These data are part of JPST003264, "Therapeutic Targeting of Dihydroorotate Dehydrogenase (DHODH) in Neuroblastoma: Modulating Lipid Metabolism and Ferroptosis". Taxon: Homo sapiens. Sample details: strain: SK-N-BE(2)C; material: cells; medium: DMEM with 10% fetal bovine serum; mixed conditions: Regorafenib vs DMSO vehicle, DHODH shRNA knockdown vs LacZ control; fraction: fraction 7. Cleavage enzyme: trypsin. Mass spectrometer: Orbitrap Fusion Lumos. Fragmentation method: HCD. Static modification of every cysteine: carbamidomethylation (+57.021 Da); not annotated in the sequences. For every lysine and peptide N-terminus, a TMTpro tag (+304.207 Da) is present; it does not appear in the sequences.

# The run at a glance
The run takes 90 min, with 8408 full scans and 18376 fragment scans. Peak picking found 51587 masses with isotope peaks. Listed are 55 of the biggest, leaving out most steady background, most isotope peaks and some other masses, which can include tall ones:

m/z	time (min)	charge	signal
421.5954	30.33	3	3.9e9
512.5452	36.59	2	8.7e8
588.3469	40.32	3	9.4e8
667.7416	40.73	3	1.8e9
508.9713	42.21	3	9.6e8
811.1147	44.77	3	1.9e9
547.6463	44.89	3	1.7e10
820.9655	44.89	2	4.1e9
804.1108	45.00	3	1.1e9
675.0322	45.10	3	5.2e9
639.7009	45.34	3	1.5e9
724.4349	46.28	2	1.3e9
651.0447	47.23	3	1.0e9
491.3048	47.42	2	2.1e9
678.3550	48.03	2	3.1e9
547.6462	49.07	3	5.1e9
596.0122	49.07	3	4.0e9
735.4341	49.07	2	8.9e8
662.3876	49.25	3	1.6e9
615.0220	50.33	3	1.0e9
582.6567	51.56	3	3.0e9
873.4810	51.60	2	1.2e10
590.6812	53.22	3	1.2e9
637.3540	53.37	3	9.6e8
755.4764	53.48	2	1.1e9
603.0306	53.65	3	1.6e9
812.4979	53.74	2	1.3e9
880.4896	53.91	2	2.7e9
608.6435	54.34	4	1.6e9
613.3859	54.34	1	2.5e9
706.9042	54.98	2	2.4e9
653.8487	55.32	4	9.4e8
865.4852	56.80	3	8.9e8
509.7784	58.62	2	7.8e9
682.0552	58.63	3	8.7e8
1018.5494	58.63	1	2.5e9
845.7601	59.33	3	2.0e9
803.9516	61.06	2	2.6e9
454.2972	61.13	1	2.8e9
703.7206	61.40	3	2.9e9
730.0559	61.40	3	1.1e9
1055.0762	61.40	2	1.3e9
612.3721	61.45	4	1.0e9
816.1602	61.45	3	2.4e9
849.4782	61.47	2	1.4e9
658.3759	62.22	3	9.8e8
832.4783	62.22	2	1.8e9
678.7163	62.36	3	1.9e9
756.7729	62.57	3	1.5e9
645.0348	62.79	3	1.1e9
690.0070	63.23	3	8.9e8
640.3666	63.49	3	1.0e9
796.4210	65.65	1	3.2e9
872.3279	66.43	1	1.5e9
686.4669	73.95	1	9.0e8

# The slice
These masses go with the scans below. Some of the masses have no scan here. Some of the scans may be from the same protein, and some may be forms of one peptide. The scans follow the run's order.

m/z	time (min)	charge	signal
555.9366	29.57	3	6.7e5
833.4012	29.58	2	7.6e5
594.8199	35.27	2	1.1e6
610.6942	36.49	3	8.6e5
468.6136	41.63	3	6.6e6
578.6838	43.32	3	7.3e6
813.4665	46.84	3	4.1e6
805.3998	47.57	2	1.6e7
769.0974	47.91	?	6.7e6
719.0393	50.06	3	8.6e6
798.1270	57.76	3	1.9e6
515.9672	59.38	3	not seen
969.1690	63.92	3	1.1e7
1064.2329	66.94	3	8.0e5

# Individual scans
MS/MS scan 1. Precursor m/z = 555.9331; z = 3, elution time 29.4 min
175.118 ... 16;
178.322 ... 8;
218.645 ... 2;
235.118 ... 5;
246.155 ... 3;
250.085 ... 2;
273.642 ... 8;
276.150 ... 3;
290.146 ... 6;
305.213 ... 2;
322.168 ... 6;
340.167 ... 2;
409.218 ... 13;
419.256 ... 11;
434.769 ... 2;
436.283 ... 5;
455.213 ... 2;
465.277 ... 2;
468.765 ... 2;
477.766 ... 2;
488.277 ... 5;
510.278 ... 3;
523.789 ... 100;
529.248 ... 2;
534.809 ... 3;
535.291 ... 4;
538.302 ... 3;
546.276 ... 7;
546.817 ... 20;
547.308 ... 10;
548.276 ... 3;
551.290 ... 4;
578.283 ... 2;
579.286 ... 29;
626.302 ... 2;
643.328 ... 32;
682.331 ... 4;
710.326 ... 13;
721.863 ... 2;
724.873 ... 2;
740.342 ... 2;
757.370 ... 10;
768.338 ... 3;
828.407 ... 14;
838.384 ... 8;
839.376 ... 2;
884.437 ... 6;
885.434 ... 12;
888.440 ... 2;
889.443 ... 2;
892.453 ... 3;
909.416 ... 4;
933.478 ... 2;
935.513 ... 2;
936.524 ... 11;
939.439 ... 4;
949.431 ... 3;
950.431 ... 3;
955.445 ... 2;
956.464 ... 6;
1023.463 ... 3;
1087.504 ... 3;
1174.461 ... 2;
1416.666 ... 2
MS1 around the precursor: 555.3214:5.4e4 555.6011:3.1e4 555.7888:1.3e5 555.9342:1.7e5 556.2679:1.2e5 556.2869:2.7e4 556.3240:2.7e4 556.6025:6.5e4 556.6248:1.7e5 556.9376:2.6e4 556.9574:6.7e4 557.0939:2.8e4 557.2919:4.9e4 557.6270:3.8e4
Possible peptides:
  NCMQANPHYAR (prob. 99%)
Peak labels:
175.118 ... 16 (y1);
178.322 ... 8 (n/a);
218.645 ... 2 (n/a);
235.118 ... 5 (internal PH);
246.155 ... 3 (y2);
250.085 ... 2 (n/a);
273.642 ... 8 (y4++);
276.150 ... 3 (n/a);
290.146 ... 6 (n/a);
305.213 ... 2 (tag ion);
322.168 ... 6 (y5++);
340.167 ... 2 (n/a);
409.218 ... 13 (y3);
419.256 ... 11 (b1);
434.769 ... 2 (n/a);
436.283 ... 5 (n/a);
455.213 ... 2 (n/a);
465.277 ... 2 (n/a);
468.765 ... 2 (n/a);
477.766 ... 2 (n/a);
488.277 ... 5 (n/a);
510.278 ... 3 (n/a);
523.789 ... 100 (n/a);
529.248 ... 2 (y4-NH3);
534.809 ... 3 (n/a);
535.291 ... 4 (n/a);
538.302 ... 3 (n/a);
546.276 ... 7 (y4);
546.817 ... 20 (n/a);
547.308 ... 10 (n/a);
548.276 ... 3 (n/a);
551.290 ... 4 (a2);
578.283 ... 2 (n/a);
579.286 ... 29 (b2);
626.302 ... 2 (y5-NH3);
643.328 ... 32 (y5);
682.331 ... 4 (a3);
710.326 ... 13 (b3);
721.863 ... 2 (n/a);
724.873 ... 2 (n/a);
740.342 ... 2 (y6-NH3);
757.370 ... 10 (y6);
768.338 ... 3 (n/a);
828.407 ... 14 (y7);
838.384 ... 8 (b4);
839.376 ... 2 (n/a);
884.437 ... 6 (n/a);
885.434 ... 12 (n/a);
888.440 ... 2 (n/a);
889.443 ... 2 (n/a);
892.453 ... 3 (n/a);
909.416 ... 4 (b5);
933.478 ... 2 (n/a);
935.513 ... 2 (n/a);
936.524 ... 11 (n/a);
939.439 ... 4 (y8-NH3);
949.431 ... 3 (n/a);
950.431 ... 3 (n/a);
955.445 ... 2 (n/a);
956.464 ... 6 (y8);
1023.463 ... 3 (b6);
1087.504 ... 3 (y9);
1174.461 ... 2 (n/a);
1416.666 ... 2 (n/a)

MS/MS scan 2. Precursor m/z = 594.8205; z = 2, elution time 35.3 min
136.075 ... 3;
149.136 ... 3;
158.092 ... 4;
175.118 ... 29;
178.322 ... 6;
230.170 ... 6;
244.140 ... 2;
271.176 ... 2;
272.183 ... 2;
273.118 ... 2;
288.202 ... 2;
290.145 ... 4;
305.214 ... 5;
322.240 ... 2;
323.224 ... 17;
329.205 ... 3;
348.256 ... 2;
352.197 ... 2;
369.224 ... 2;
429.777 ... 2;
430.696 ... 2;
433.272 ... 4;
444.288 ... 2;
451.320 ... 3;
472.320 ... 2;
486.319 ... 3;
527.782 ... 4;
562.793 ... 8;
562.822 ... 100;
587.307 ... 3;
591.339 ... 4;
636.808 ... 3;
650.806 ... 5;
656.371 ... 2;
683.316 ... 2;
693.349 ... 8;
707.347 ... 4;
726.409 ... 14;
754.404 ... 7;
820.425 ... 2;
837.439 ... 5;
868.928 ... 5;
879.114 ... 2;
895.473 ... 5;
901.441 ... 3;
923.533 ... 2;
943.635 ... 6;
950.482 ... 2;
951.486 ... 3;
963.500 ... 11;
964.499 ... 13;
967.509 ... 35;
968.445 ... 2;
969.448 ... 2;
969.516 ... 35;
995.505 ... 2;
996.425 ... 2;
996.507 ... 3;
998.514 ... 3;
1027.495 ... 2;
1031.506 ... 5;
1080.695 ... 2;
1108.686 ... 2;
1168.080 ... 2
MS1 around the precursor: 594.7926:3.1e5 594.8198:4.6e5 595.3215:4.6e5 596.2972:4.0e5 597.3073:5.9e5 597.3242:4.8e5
Possible peptides:
  QTGYM[+15.9949]LR (prob. 70%)
Peak labels:
136.075 ... 3 (Imm-Y);
149.136 ... 3 (n/a);
158.092 ... 4 (y1-NH3);
175.118 ... 29 (y1);
178.322 ... 6 (n/a);
230.170 ... 6 (n/a);
244.140 ... 2 (n/a);
271.176 ... 2 (y2-NH3);
272.183 ... 2 (n/a);
273.118 ... 2 (n/a);
288.202 ... 2 (y2);
290.145 ... 4 (n/a);
305.214 ... 5 (tag ion);
322.240 ... 2 (n/a);
323.224 ... 17 (n/a);
329.205 ... 3 (n/a);
348.256 ... 2 (n/a);
352.197 ... 2 (n/a);
369.224 ... 2 (n/a);
429.777 ... 2 (n/a);
430.696 ... 2 (n/a);
433.272 ... 4 (b1);
444.288 ... 2 (n/a);
451.320 ... 3 (n/a);
472.320 ... 2 (n/a);
486.319 ... 3 (n/a);
527.782 ... 4 (n/a);
562.793 ... 8 (n/a);
562.822 ... 100 (precursor-CH4SO++);
587.307 ... 3 (n/a);
591.339 ... 4 (b3);
636.808 ... 3 (n/a);
650.806 ... 5 (n/a);
656.371 ... 2 (n/a);
683.316 ... 2 (n/a);
693.349 ... 8 (n/a);
707.347 ... 4 (n/a);
726.409 ... 14 (a4);
754.404 ... 7 (b4);
820.425 ... 2 (n/a);
837.439 ... 5 (b5-CH4SO);
868.928 ... 5 (n/a);
879.114 ... 2 (n/a);
895.473 ... 5 (n/a);
901.441 ... 3 (b5);
923.533 ... 2 (n/a);
943.635 ... 6 (n/a);
950.482 ... 2 (n/a);
951.486 ... 3 (n/a);
963.500 ... 11 (n/a);
964.499 ... 13 (n/a);
967.509 ... 35 (n/a);
968.445 ... 2 (n/a);
969.448 ... 2 (n/a);
969.516 ... 35 (n/a);
995.505 ... 2 (n/a);
996.425 ... 2 (n/a);
996.507 ... 3 (b6-H2O);
998.514 ... 3 (n/a);
1027.495 ... 2 (n/a);
1031.506 ... 5 (n/a);
1080.695 ... 2 (n/a);
1108.686 ... 2 (n/a);
1168.080 ... 2 (n/a)

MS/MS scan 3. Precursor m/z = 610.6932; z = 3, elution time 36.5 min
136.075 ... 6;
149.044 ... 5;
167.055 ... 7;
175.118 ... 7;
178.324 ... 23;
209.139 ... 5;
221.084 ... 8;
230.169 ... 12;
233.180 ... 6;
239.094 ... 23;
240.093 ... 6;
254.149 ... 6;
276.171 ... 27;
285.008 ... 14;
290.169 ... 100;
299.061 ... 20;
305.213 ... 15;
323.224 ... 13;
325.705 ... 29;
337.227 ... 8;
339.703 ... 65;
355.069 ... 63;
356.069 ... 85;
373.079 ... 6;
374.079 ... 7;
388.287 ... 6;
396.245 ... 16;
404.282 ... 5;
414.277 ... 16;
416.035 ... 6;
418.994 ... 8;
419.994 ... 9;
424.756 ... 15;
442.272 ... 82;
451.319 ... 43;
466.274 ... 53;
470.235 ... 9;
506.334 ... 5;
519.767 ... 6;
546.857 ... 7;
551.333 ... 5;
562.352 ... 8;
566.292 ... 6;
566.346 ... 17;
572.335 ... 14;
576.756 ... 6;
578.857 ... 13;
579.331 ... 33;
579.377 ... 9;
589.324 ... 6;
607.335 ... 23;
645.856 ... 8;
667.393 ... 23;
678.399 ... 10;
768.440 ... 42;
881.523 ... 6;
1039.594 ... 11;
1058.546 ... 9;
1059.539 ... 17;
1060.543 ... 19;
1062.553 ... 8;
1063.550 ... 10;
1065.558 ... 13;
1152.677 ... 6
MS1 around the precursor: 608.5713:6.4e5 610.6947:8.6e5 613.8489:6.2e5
Possible peptides:
  HHVLGTITTDK (prob. 99%)
Peak labels:
136.075 ... 6 (n/a);
149.044 ... 5 (n/a);
167.055 ... 7 (n/a);
175.118 ... 7 (n/a);
178.324 ... 23 (n/a);
209.139 ... 5 (n/a);
221.084 ... 8 (n/a);
230.169 ... 12 (n/a);
233.180 ... 6 (n/a);
239.094 ... 23 (n/a);
240.093 ... 6 (n/a);
254.149 ... 6 (n/a);
276.171 ... 27 (n/a);
285.008 ... 14 (n/a);
290.169 ... 100 (b2++);
299.061 ... 20 (n/a);
305.213 ... 15 (tag ion);
323.224 ... 13 (n/a);
325.705 ... 29 (n/a);
337.227 ... 8 (n/a);
339.703 ... 65 (b3++);
355.069 ... 63 (n/a);
356.069 ... 85 (n/a);
373.079 ... 6 (n/a);
374.079 ... 7 (n/a);
388.287 ... 6 (n/a);
396.245 ... 16 (b4++);
404.282 ... 5 (n/a);
414.277 ... 16 (a1);
416.035 ... 6 (n/a);
418.994 ... 8 (n/a);
419.994 ... 9 (n/a);
424.756 ... 15 (b5++);
442.272 ... 82 (b1);
451.319 ... 43 (y1);
466.274 ... 53 (b6-H2O++);
470.235 ... 9 (n/a);
506.334 ... 5 (n/a);
519.767 ... 6 (n/a);
546.857 ... 7 (n/a);
551.333 ... 5 (a2);
562.352 ... 8 (n/a);
566.292 ... 6 (n/a);
566.346 ... 17 (y2);
572.335 ... 14 (n/a);
576.756 ... 6 (n/a);
578.857 ... 13 (n/a);
579.331 ... 33 (b2);
579.377 ... 9 (n/a);
589.324 ... 6 (n/a);
607.335 ... 23 (n/a);
645.856 ... 8 (n/a);
667.393 ... 23 (y3);
678.399 ... 10 (b3);
768.440 ... 42 (y4);
881.523 ... 6 (y5);
1039.594 ... 11 (y7);
1058.546 ... 9 (n/a);
1059.539 ... 17 (n/a);
1060.543 ... 19 (n/a);
1062.553 ... 8 (n/a);
1063.550 ... 10 (n/a);
1065.558 ... 13 (n/a);
1152.677 ... 6 (y8)

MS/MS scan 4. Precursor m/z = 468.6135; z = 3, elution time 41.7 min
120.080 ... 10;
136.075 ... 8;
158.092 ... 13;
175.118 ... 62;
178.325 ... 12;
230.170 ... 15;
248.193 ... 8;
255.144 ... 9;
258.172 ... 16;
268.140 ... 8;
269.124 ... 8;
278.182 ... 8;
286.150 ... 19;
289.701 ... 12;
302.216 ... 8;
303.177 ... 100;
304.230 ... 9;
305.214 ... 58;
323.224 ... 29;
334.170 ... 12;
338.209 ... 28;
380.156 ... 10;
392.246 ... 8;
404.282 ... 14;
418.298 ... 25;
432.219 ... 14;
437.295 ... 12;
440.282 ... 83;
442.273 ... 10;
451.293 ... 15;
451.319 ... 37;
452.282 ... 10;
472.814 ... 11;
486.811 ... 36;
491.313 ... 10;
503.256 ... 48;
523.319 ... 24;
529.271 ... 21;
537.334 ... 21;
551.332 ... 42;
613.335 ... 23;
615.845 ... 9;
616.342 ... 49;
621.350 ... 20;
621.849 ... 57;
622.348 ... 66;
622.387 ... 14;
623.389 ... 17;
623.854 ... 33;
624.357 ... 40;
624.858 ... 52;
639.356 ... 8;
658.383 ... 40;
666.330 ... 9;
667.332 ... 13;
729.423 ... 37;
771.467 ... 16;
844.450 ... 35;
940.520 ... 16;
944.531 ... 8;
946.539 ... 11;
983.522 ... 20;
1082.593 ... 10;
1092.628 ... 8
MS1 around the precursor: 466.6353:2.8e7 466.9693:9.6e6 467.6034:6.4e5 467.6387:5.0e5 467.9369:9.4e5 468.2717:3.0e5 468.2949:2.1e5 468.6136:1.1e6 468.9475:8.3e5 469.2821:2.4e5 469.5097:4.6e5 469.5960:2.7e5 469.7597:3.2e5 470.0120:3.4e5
Possible peptides:
  VRDLLAEQR (prob. 99%)
Peak labels:
120.080 ... 10 (n/a);
136.075 ... 8 (n/a);
158.092 ... 13 (y1-NH3);
175.118 ... 62 (y1);
178.325 ... 12 (n/a);
230.170 ... 15 (n/a);
248.193 ... 8 (n/a);
255.144 ... 9 (n/a);
258.172 ... 16 (n/a);
268.140 ... 8 (n/a);
269.124 ... 8 (n/a);
278.182 ... 8 (n/a);
286.150 ... 19 (y2-NH3);
289.701 ... 12 (n/a);
302.216 ... 8 (n/a);
303.177 ... 100 (y2);
304.230 ... 9 (n/a);
305.214 ... 58 (tag ion);
323.224 ... 29 (n/a);
334.170 ... 12 (n/a);
338.209 ... 28 (b3++);
380.156 ... 10 (n/a);
392.246 ... 8 (n/a);
404.282 ... 14 (b1);
418.298 ... 25 (n/a);
432.219 ... 14 (y3);
437.295 ... 12 (n/a);
440.282 ... 83 (n/a);
442.273 ... 10 (n/a);
451.293 ... 15 (b5++);
451.319 ... 37 (n/a);
452.282 ... 10 (n/a);
472.814 ... 11 (n/a);
486.811 ... 36 (b6++);
491.313 ... 10 (n/a);
503.256 ... 48 (y4);
523.319 ... 24 (n/a);
529.271 ... 21 (n/a);
537.334 ... 21 (n/a);
551.332 ... 42 (b7++);
613.335 ... 23 (n/a);
615.845 ... 9 (n/a);
616.342 ... 49 (y5);
621.350 ... 20 (n/a);
621.849 ... 57 (n/a);
622.348 ... 66 (n/a);
622.387 ... 14 (n/a);
623.389 ... 17 (n/a);
623.854 ... 33 (n/a);
624.357 ... 40 (n/a);
624.858 ... 52 (n/a);
639.356 ... 8 (n/a);
658.383 ... 40 (b3-NH3);
666.330 ... 9 (n/a);
667.332 ... 13 (n/a);
729.423 ... 37 (y6);
771.467 ... 16 (b4-NH3);
844.450 ... 35 (y7);
940.520 ... 16 (n/a);
944.531 ... 8 (n/a);
946.539 ... 11 (n/a);
983.522 ... 20 (y8-NH3);
1082.593 ... 10 (n/a);
1092.628 ... 8 (n/a)

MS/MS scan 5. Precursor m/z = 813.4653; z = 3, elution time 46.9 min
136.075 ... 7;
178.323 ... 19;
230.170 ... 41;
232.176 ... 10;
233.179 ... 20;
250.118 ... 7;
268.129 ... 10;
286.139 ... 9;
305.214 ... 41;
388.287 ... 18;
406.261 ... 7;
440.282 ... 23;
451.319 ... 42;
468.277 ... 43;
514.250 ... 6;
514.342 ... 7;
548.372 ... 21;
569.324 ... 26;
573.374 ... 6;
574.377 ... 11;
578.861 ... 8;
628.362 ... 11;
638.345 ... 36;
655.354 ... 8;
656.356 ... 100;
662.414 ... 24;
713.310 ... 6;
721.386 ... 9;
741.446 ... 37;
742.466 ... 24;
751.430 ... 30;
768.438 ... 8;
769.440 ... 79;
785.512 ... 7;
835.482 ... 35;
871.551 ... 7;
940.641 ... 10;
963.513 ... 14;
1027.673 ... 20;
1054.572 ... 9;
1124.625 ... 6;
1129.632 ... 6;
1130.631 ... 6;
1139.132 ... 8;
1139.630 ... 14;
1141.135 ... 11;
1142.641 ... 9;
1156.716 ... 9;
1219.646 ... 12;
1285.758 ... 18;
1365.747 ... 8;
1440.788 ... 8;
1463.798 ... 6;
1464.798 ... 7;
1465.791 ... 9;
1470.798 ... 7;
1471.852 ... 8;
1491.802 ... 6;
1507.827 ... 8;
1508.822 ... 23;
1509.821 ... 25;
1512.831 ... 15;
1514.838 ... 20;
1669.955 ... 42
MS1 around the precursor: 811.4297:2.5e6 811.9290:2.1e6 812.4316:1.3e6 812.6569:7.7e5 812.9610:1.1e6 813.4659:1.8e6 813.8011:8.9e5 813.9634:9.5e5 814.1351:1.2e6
Possible peptides:
  YTSIPTSVEESGKK (prob. 99%)
Peak labels:
136.075 ... 7 (Imm-Y);
178.323 ... 19 (n/a);
230.170 ... 41 (n/a);
232.176 ... 10 (n/a);
233.179 ... 20 (n/a);
250.118 ... 7 (n/a);
268.129 ... 10 (internal PTS-H2O);
286.139 ... 9 (internal PTS);
305.214 ... 41 (tag ion);
388.287 ... 18 (n/a);
406.261 ... 7 (n/a);
440.282 ... 23 (a1);
451.319 ... 42 (y1);
468.277 ... 43 (b1);
514.250 ... 6 (internal PTSVE);
514.342 ... 7 (y4++);
548.372 ... 21 (n/a);
569.324 ... 26 (b2);
573.374 ... 6 (n/a);
574.377 ... 11 (n/a);
578.861 ... 8 (y5++);
628.362 ... 11 (a3);
638.345 ... 36 (b3-H2O);
655.354 ... 8 (n/a);
656.356 ... 100 (b3);
662.414 ... 24 (n/a);
713.310 ... 6 (n/a);
721.386 ... 9 (n/a);
741.446 ... 37 (a4);
742.466 ... 24 (n/a);
751.430 ... 30 (b4-H2O);
768.438 ... 8 (n/a);
769.440 ... 79 (b4);
785.512 ... 7 (n/a);
835.482 ... 35 (y10++);
871.551 ... 7 (n/a);
940.641 ... 10 (y3);
963.513 ... 14 (n/a);
1027.673 ... 20 (y4);
1054.572 ... 9 (b7);
1124.625 ... 6 (n/a);
1129.632 ... 6 (n/a);
1130.631 ... 6 (n/a);
1139.132 ... 8 (n/a);
1139.630 ... 14 (n/a);
1141.135 ... 11 (n/a);
1142.641 ... 9 (n/a);
1156.716 ... 9 (y5);
1219.646 ... 12 (n/a);
1285.758 ... 18 (y6);
1365.747 ... 8 (n/a);
1440.788 ... 8 (n/a);
1463.798 ... 6 (n/a);
1464.798 ... 7 (n/a);
1465.791 ... 9 (n/a);
1470.798 ... 7 (n/a);
1471.852 ... 8 (y8);
1491.802 ... 6 (n/a);
1507.827 ... 8 (n/a);
1508.822 ... 23 (n/a);
1509.821 ... 25 (n/a);
1512.831 ... 15 (n/a);
1514.838 ... 20 (n/a);
1669.955 ... 42 (y10)

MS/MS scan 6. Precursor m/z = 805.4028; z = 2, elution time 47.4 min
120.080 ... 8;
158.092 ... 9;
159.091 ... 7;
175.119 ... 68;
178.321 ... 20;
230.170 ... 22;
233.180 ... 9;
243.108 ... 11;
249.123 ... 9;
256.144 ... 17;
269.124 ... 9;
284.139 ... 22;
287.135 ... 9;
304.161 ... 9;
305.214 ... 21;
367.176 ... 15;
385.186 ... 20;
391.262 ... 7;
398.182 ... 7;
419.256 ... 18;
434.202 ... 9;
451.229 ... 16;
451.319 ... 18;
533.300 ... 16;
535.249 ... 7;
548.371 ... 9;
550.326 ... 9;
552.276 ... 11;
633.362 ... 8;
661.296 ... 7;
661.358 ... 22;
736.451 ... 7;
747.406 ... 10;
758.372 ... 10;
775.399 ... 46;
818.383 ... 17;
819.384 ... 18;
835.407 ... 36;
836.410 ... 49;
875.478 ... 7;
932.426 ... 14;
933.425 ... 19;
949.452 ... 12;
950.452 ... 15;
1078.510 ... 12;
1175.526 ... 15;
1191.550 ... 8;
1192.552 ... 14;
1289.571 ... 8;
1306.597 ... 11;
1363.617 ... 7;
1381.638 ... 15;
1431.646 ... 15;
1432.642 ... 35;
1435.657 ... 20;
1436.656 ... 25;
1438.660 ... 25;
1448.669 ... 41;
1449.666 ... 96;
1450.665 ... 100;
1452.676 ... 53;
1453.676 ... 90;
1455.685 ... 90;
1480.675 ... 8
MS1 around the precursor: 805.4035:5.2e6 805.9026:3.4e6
Possible peptides:
  NNQNPWTFER (prob. 99%)
Peak labels:
120.080 ... 8 (Imm-F);
158.092 ... 9 (y1-NH3);
159.091 ... 7 (Imm-W);
175.119 ... 68 (y1);
178.321 ... 20 (n/a);
230.170 ... 22 (n/a);
233.180 ... 9 (n/a);
243.108 ... 11 (n/a);
249.123 ... 9 (n/a);
256.144 ... 17 (n/a);
269.124 ... 9 (n/a);
284.139 ... 22 (n/a);
287.135 ... 9 (y2-NH3);
304.161 ... 9 (y2);
305.214 ... 21 (tag ion);
367.176 ... 15 (internal PWT-H2O);
385.186 ... 20 (internal PWT);
391.262 ... 7 (a1);
398.182 ... 7 (internal NPW);
419.256 ... 18 (b1);
434.202 ... 9 (y3-NH3);
451.229 ... 16 (y3);
451.319 ... 18 (n/a);
533.300 ... 16 (b2);
535.249 ... 7 (y4-NH3);
548.371 ... 9 (n/a);
550.326 ... 9 (n/a);
552.276 ... 11 (y4);
633.362 ... 8 (a3);
661.296 ... 7 (internal PWTFE);
661.358 ... 22 (b3);
736.451 ... 7 (n/a);
747.406 ... 10 (a4);
758.372 ... 10 (b4-NH3);
775.399 ... 46 (b4);
818.383 ... 17 (y6-NH3);
819.384 ... 18 (y6-NH3 isotope);
835.407 ... 36 (y6);
836.410 ... 49 (n/a);
875.478 ... 7 (n/a);
932.426 ... 14 (y7-NH3);
933.425 ... 19 (n/a);
949.452 ... 12 (y7);
950.452 ... 15 (n/a);
1078.510 ... 12 (n/a);
1175.526 ... 15 (n/a);
1191.550 ... 8 (y9);
1192.552 ... 14 (n/a);
1289.571 ... 8 (n/a);
1306.597 ... 11 (n/a);
1363.617 ... 7 (n/a);
1381.638 ... 15 (n/a);
1431.646 ... 15 (n/a);
1432.642 ... 35 (n/a);
1435.657 ... 20 (n/a);
1436.656 ... 25 (n/a);
1438.660 ... 25 (n/a);
1448.669 ... 41 (n/a);
1449.666 ... 96 (n/a);
1450.665 ... 100 (n/a);
1452.676 ... 53 (n/a);
1453.676 ... 90 (n/a);
1455.685 ... 90 (n/a);
1480.675 ... 8 (n/a)

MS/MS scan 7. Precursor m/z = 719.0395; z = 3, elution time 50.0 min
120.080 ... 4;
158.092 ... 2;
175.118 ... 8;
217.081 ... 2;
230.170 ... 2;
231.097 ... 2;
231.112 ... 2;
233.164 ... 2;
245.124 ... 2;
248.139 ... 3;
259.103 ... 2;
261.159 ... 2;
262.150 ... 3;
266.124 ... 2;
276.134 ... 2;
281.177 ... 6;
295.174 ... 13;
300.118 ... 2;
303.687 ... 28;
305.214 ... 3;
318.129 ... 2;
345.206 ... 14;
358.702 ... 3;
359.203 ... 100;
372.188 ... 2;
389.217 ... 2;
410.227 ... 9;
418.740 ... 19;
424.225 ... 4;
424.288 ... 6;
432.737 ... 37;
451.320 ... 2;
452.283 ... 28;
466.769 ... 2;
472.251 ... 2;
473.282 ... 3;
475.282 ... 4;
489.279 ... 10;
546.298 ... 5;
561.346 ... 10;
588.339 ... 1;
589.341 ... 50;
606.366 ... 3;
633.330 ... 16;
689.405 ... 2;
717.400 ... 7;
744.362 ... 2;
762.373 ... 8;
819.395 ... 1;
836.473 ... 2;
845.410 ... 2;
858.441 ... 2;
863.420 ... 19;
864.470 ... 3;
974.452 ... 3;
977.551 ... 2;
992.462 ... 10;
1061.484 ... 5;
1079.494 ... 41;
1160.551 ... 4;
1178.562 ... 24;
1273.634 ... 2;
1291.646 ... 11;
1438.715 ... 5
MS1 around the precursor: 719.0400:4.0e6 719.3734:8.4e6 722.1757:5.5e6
Possible peptides:
  FHQFLVSETESGNISR (prob. 99%)
Peak labels:
120.080 ... 4 (Imm-F);
158.092 ... 2 (y1-NH3);
175.118 ... 8 (y1);
217.081 ... 2 (internal SE);
230.170 ... 2 (n/a);
231.097 ... 2 (internal ET);
231.112 ... 2 (n/a);
233.164 ... 2 (internal FL-CO);
245.124 ... 2 (y2-NH3);
248.139 ... 3 (internal QF-CO);
259.103 ... 2 (internal SGN);
261.159 ... 2 (internal FL);
262.150 ... 3 (y2);
266.124 ... 2 (internal HQ);
276.134 ... 2 (internal QF);
281.177 ... 6 (n/a);
295.174 ... 13 (b2++);
300.118 ... 2 (internal SET-H2O);
303.687 ... 28 (n/a);
305.214 ... 3 (tag ion);
318.129 ... 2 (internal SET);
345.206 ... 14 (n/a);
358.702 ... 3 (n/a);
359.203 ... 100 (b3++);
372.188 ... 2 (internal SGNI);
389.217 ... 2 (internal QFL);
410.227 ... 9 (n/a);
418.740 ... 19 (n/a);
424.225 ... 4 (b4-NH3++);
424.288 ... 6 (a1);
432.737 ... 37 (b4++);
451.320 ... 2 (n/a);
452.283 ... 28 (b1);
466.769 ... 2 (n/a);
472.251 ... 2 (y4-NH3);
473.282 ... 3 (n/a);
475.282 ... 4 (n/a);
489.279 ... 10 (y4);
546.298 ... 5 (y5);
561.346 ... 10 (a2);
588.339 ... 1 (n/a);
589.341 ... 50 (b2);
606.366 ... 3 (n/a);
633.330 ... 16 (y6);
689.405 ... 2 (a3);
717.400 ... 7 (b3);
744.362 ... 2 (y7-H2O);
762.373 ... 8 (y7);
819.395 ... 1 (n/a);
836.473 ... 2 (a4);
845.410 ... 2 (y8-H2O);
858.441 ... 2 (n/a);
863.420 ... 19 (y8);
864.470 ... 3 (b4);
974.452 ... 3 (y9-H2O);
977.551 ... 2 (b5);
992.462 ... 10 (y9);
1061.484 ... 5 (y10-H2O);
1079.494 ... 41 (y10);
1160.551 ... 4 (y11-H2O);
1178.562 ... 24 (y11);
1273.634 ... 2 (y12-H2O);
1291.646 ... 11 (y12);
1438.715 ... 5 (y13)

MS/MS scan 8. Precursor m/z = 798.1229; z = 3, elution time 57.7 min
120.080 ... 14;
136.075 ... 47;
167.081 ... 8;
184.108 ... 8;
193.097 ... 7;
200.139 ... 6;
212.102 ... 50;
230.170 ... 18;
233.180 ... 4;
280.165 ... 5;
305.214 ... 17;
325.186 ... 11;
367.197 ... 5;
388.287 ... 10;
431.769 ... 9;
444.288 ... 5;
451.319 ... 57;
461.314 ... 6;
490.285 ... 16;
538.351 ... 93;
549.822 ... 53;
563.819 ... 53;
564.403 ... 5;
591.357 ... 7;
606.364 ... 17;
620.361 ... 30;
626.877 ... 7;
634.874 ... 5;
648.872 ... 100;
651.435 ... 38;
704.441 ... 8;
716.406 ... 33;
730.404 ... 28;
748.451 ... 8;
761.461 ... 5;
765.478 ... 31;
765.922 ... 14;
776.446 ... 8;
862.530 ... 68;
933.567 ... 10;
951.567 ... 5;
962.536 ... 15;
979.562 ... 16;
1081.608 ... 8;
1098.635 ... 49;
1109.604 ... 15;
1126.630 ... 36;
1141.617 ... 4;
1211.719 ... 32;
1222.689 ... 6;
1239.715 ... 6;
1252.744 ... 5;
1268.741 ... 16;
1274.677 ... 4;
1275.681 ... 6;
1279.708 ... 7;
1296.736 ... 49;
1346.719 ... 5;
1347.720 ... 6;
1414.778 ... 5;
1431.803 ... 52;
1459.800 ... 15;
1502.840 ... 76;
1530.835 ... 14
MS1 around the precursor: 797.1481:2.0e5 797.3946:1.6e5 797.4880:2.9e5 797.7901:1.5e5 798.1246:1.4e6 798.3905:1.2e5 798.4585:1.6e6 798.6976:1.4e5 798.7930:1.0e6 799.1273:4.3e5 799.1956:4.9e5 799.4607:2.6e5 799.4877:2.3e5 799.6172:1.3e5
Possible peptides:
  RFLGSGGFIGYAPNLSK (prob. 99%)
Peak labels:
120.080 ... 14 (Imm-F);
136.075 ... 47 (Imm-Y);
167.081 ... 8 (n/a);
184.108 ... 8 (internal PN-CO);
193.097 ... 7 (n/a);
200.139 ... 6 (n/a);
212.102 ... 50 (internal PN);
230.170 ... 18 (n/a);
233.180 ... 4 (n/a);
280.165 ... 5 (n/a);
305.214 ... 17 (tag ion);
325.186 ... 11 (internal PNL);
367.197 ... 5 (n/a);
388.287 ... 10 (n/a);
431.769 ... 9 (y5++);
444.288 ... 5 (n/a);
451.319 ... 57 (y1);
461.314 ... 6 (b1);
490.285 ... 16 (b7++);
538.351 ... 93 (y2);
549.822 ... 53 (n/a);
563.819 ... 53 (b8++);
564.403 ... 5 (n/a);
591.357 ... 7 (b2-NH3);
606.364 ... 17 (n/a);
620.361 ... 30 (b9++);
626.877 ... 7 (n/a);
634.874 ... 5 (n/a);
648.872 ... 100 (b10++);
651.435 ... 38 (y3);
704.441 ... 8 (b3-NH3);
716.406 ... 33 (n/a);
730.404 ... 28 (b11++);
748.451 ... 8 (y4-NH3);
761.461 ... 5 (b4-NH3);
765.478 ... 31 (y4);
765.922 ... 14 (b12++);
776.446 ... 8 (n/a);
862.530 ... 68 (y5);
933.567 ... 10 (y6);
951.567 ... 5 (a7);
962.536 ... 15 (b7-NH3);
979.562 ... 16 (b7);
1081.608 ... 8 (n/a);
1098.635 ... 49 (a8);
1109.604 ... 15 (b8-NH3);
1126.630 ... 36 (b8);
1141.617 ... 4 (n/a);
1211.719 ... 32 (a9);
1222.689 ... 6 (b9-NH3);
1239.715 ... 6 (b9);
1252.744 ... 5 (n/a);
1268.741 ... 16 (a10);
1274.677 ... 4 (n/a);
1275.681 ... 6 (n/a);
1279.708 ... 7 (b10-NH3);
1296.736 ... 49 (b10);
1346.719 ... 5 (n/a);
1347.720 ... 6 (n/a);
1414.778 ... 5 (n/a);
1431.803 ... 52 (a11);
1459.800 ... 15 (b11);
1502.840 ... 76 (a12);
1530.835 ... 14 (b12)

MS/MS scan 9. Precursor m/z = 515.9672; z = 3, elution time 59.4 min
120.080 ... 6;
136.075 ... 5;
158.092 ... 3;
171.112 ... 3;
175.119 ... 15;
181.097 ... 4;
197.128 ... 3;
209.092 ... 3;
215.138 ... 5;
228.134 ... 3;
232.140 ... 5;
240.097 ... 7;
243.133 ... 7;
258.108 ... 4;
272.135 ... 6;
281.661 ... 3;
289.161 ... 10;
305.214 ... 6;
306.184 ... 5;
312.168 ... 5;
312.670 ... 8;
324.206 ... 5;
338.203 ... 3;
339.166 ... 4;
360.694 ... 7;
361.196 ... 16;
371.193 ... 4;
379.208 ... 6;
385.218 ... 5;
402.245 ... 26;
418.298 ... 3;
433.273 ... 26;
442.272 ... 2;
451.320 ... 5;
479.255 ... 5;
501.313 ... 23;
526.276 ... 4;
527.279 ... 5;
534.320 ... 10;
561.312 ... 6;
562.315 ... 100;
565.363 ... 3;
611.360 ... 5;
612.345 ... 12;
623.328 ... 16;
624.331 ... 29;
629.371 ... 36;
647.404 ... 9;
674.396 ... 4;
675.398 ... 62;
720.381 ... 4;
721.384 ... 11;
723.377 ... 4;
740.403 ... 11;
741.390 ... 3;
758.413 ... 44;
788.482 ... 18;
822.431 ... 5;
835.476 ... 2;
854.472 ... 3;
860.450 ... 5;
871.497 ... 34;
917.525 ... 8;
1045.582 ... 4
Possible peptides:
  QEILEQVLNR (prob. 99%)
Peak labels:
120.080 ... 6 (n/a);
136.075 ... 5 (n/a);
158.092 ... 3 (y1-NH3);
171.112 ... 3 (n/a);
175.119 ... 15 (y1);
181.097 ... 4 (n/a);
197.128 ... 3 (n/a);
209.092 ... 3 (n/a);
215.138 ... 5 (internal EI-CO);
228.134 ... 3 (internal QV);
232.140 ... 5 (n/a);
240.097 ... 7 (internal EQ-H2O);
243.133 ... 7 (internal EI);
258.108 ... 4 (internal EQ);
272.135 ... 6 (y2-NH3);
281.661 ... 3 (n/a);
289.161 ... 10 (y2);
305.214 ... 6 (tag ion);
306.184 ... 5 (n/a);
312.168 ... 5 (n/a);
312.670 ... 8 (n/a);
324.206 ... 5 (n/a);
338.203 ... 3 (n/a);
339.166 ... 4 (n/a);
360.694 ... 7 (n/a);
361.196 ... 16 (n/a);
371.193 ... 4 (internal LEQ);
379.208 ... 6 (n/a);
385.218 ... 5 (y3-NH3);
402.245 ... 26 (y3);
418.298 ... 3 (n/a);
433.273 ... 26 (b1);
442.272 ... 2 (n/a);
451.320 ... 5 (n/a);
479.255 ... 5 (n/a);
501.313 ... 23 (y4);
526.276 ... 4 (n/a);
527.279 ... 5 (n/a);
534.320 ... 10 (a2);
561.312 ... 6 (n/a);
562.315 ... 100 (b2);
565.363 ... 3 (n/a);
611.360 ... 5 (n/a);
612.345 ... 12 (y5-NH3);
623.328 ... 16 (n/a);
624.331 ... 29 (n/a);
629.371 ... 36 (y5);
647.404 ... 9 (a3);
674.396 ... 4 (n/a);
675.398 ... 62 (b3);
720.381 ... 4 (n/a);
721.384 ... 11 (n/a);
723.377 ... 4 (n/a);
740.403 ... 11 (y6-H2O);
741.390 ... 3 (y6-NH3);
758.413 ... 44 (y6);
788.482 ... 18 (b4);
822.431 ... 5 (n/a);
835.476 ... 2 (n/a);
854.472 ... 3 (y7-NH3);
860.450 ... 5 (n/a);
871.497 ... 34 (y7);
917.525 ... 8 (b5);
1045.582 ... 4 (b6)

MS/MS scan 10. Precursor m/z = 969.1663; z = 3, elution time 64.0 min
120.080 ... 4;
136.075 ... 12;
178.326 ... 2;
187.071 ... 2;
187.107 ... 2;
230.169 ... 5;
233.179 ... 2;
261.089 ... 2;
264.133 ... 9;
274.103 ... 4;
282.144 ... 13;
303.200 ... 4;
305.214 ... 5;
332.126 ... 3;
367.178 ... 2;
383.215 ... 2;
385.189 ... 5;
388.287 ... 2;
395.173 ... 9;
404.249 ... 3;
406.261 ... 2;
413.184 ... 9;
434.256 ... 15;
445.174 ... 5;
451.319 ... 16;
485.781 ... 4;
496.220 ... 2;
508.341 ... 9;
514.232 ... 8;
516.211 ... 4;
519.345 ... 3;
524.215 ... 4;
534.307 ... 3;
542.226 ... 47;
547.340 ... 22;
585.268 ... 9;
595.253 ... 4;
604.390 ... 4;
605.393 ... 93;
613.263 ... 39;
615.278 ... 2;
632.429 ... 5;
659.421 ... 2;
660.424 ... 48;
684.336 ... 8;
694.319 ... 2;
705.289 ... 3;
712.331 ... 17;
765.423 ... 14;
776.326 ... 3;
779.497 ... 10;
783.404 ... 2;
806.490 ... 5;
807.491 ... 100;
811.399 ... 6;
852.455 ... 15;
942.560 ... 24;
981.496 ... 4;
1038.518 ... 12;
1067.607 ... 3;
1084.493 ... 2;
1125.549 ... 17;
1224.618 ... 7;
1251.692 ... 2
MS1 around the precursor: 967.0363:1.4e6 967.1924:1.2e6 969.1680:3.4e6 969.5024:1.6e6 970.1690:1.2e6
Possible peptides:
  ELLFYPPSMEAVVSGESCPGK (prob. 99%)
Peak labels:
120.080 ... 4 (Imm-F);
136.075 ... 12 (Imm-Y);
178.326 ... 2 (n/a);
187.071 ... 2 (internal GE);
187.107 ... 2 (internal VS);
230.169 ... 5 (n/a);
233.179 ... 2 (n/a);
261.089 ... 2 (internal ME);
264.133 ... 9 (internal PPS-H2O);
274.103 ... 4 (internal SGE);
282.144 ... 13 (internal PPS);
303.200 ... 4 (y3++);
305.214 ... 5 (tag ion);
332.126 ... 3 (internal MEA);
367.178 ... 2 (n/a);
383.215 ... 2 (y4++);
385.189 ... 5 (n/a);
388.287 ... 2 (n/a);
395.173 ... 9 (n/a);
404.249 ... 3 (n/a);
406.261 ... 2 (a1);
413.184 ... 9 (internal PPSM);
434.256 ... 15 (b1);
445.174 ... 5 (internal PSME);
451.319 ... 16 (y1);
485.781 ... 4 (n/a);
496.220 ... 2 (n/a);
508.341 ... 9 (y2);
514.232 ... 8 (n/a);
516.211 ... 4 (internal PSMEA);
519.345 ... 3 (a2);
524.215 ... 4 (n/a);
534.307 ... 3 (n/a);
542.226 ... 47 (internal PPSME);
547.340 ... 22 (b2);
585.268 ... 9 (n/a);
595.253 ... 4 (n/a);
604.390 ... 4 (n/a);
605.393 ... 93 (y3);
613.263 ... 39 (internal PPSMEA);
615.278 ... 2 (internal PSMEAV);
632.429 ... 5 (a3);
659.421 ... 2 (n/a);
660.424 ... 48 (b3);
684.336 ... 8 (n/a);
694.319 ... 2 (n/a);
705.289 ... 3 (n/a);
712.331 ... 17 (n/a);
765.423 ... 14 (y4);
776.326 ... 3 (n/a);
779.497 ... 10 (a4);
783.404 ... 2 (n/a);
806.490 ... 5 (n/a);
807.491 ... 100 (b4);
811.399 ... 6 (n/a);
852.455 ... 15 (y5);
942.560 ... 24 (n/a);
981.496 ... 4 (y6);
1038.518 ... 12 (y7);
1067.607 ... 3 (b6);
1084.493 ... 2 (n/a);
1125.549 ... 17 (y8);
1224.618 ... 7 (y9);
1251.692 ... 2 (b8)

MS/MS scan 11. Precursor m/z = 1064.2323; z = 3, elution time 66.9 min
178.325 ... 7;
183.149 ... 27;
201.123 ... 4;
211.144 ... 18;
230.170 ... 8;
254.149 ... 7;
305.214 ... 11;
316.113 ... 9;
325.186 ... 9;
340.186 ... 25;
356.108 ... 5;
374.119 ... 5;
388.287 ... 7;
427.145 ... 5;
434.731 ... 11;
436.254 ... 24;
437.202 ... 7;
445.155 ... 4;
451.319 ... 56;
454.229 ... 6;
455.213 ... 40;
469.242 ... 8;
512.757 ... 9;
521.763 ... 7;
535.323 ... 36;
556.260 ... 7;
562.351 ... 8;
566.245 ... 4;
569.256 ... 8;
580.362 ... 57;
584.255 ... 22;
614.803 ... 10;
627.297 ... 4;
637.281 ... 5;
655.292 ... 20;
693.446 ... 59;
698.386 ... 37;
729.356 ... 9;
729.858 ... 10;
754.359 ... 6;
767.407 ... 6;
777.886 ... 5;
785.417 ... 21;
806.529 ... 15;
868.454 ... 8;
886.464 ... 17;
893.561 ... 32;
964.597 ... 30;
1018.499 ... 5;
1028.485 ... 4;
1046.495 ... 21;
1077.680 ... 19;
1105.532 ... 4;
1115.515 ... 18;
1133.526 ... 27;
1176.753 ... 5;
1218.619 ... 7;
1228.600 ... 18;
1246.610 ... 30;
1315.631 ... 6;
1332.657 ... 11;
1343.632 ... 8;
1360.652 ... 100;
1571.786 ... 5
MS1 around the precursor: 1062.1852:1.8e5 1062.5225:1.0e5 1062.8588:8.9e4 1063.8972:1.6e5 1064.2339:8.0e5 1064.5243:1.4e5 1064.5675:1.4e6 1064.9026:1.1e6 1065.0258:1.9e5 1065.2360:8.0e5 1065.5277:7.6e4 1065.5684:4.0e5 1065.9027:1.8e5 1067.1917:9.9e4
Possible peptides:
  MVYSTCSLNPIEDEAVIASLLEK (prob. 99%)
Peak labels:
178.325 ... 7 (n/a);
183.149 ... 27 (internal PI-CO);
201.123 ... 4 (internal SL);
211.144 ... 18 (internal PI);
230.170 ... 8 (n/a);
254.149 ... 7 (n/a);
305.214 ... 11 (tag ion);
316.113 ... 9 (internal DEA);
325.186 ... 9 (internal LNP);
340.186 ... 25 (internal PIE);
356.108 ... 5 (internal EDE-H2O);
374.119 ... 5 (internal EDE);
388.287 ... 7 (n/a);
427.145 ... 5 (n/a);
434.731 ... 11 (n/a);
436.254 ... 24 (b1);
437.202 ... 7 (n/a);
445.155 ... 4 (internal EDEA);
451.319 ... 56 (y1);
454.229 ... 6 (internal NPIE);
455.213 ... 40 (internal PIED);
469.242 ... 8 (n/a);
512.757 ... 9 (n/a);
521.763 ... 7 (n/a);
535.323 ... 36 (b2);
556.260 ... 7 (n/a);
562.351 ... 8 (y2-H2O);
566.245 ... 4 (n/a);
569.256 ... 8 (n/a);
580.362 ... 57 (y2);
584.255 ... 22 (internal PIEDE);
614.803 ... 10 (n/a);
627.297 ... 4 (n/a);
637.281 ... 5 (n/a);
655.292 ... 20 (internal PIEDEA);
693.446 ... 59 (y3);
698.386 ... 37 (b3);
729.356 ... 9 (n/a);
729.858 ... 10 (n/a);
754.359 ... 6 (n/a);
767.407 ... 6 (b4-H2O);
777.886 ... 5 (n/a);
785.417 ... 21 (b4);
806.529 ... 15 (y4);
868.454 ... 8 (b5-H2O);
886.464 ... 17 (b5);
893.561 ... 32 (y5);
964.597 ... 30 (y6);
1018.499 ... 5 (a6);
1028.485 ... 4 (b6-H2O);
1046.495 ... 21 (b6);
1077.680 ... 19 (y7);
1105.532 ... 4 (a7);
1115.515 ... 18 (b7-H2O);
1133.526 ... 27 (b7);
1176.753 ... 5 (y8);
1218.619 ... 7 (a8);
1228.600 ... 18 (b8-H2O);
1246.610 ... 30 (b8);
1315.631 ... 6 (n/a);
1332.657 ... 11 (a9);
1343.632 ... 8 (b9-NH3);
1360.652 ... 100 (b9);
1571.786 ... 5 (n/a)

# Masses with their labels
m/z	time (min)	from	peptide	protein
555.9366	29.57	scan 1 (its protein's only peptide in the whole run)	NCMQANPHYAR	CRISPLD1 (rests on one peptide)
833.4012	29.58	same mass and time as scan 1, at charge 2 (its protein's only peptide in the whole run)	NCMQANPHYAR	CRISPLD1 (rests on one peptide)
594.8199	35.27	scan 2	QTGYM[+15.9949]LR (uncertain)	NOMO1 (or a close relative), if the peptide is right
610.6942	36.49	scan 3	HHVLGTITTDK	NOMO1 (or a close relative)
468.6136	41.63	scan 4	VRDLLAEQR	THEM6
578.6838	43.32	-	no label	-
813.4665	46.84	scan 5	YTSIPTSVEESGKK	FANCI
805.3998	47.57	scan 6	NNQNPWTFER	MRPL16
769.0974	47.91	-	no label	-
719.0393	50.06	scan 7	FHQFLVSETESGNISR	NSUN2
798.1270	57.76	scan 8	RFLGSGGFIGYAPNLSK	PLOD1
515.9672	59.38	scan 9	QEILEQVLNR	FANCI
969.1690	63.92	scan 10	ELLFYPPSMEAVVSGESCPGK	NOMO1 (or a close relative)
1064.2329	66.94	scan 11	MVYSTCSLNPIEDEAVIASLLEK	NSUN2

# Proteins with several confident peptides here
- Scans 3 and 10: 2 peptides of BOS complex subunit NOMO1 (NOMO1, Q15155). These scans cover residues 666-676 and 771-791 of its 1222 residues. Each could also come from a close relative. Scan 2 may belong here too.
- Scans 5 and 9: 2 peptides of Fanconi anemia group I protein (FANCI, Q9NVI1). These scans cover residues 438-447 and 885-898 of its 1328 residues.
- Scans 7 and 11: 2 peptides of RNA cytosine C(5)-methyltransferase NSUN2 (NSUN2, Q08J23). These scans cover residues 145-160 and 316-338 of its 767 residues.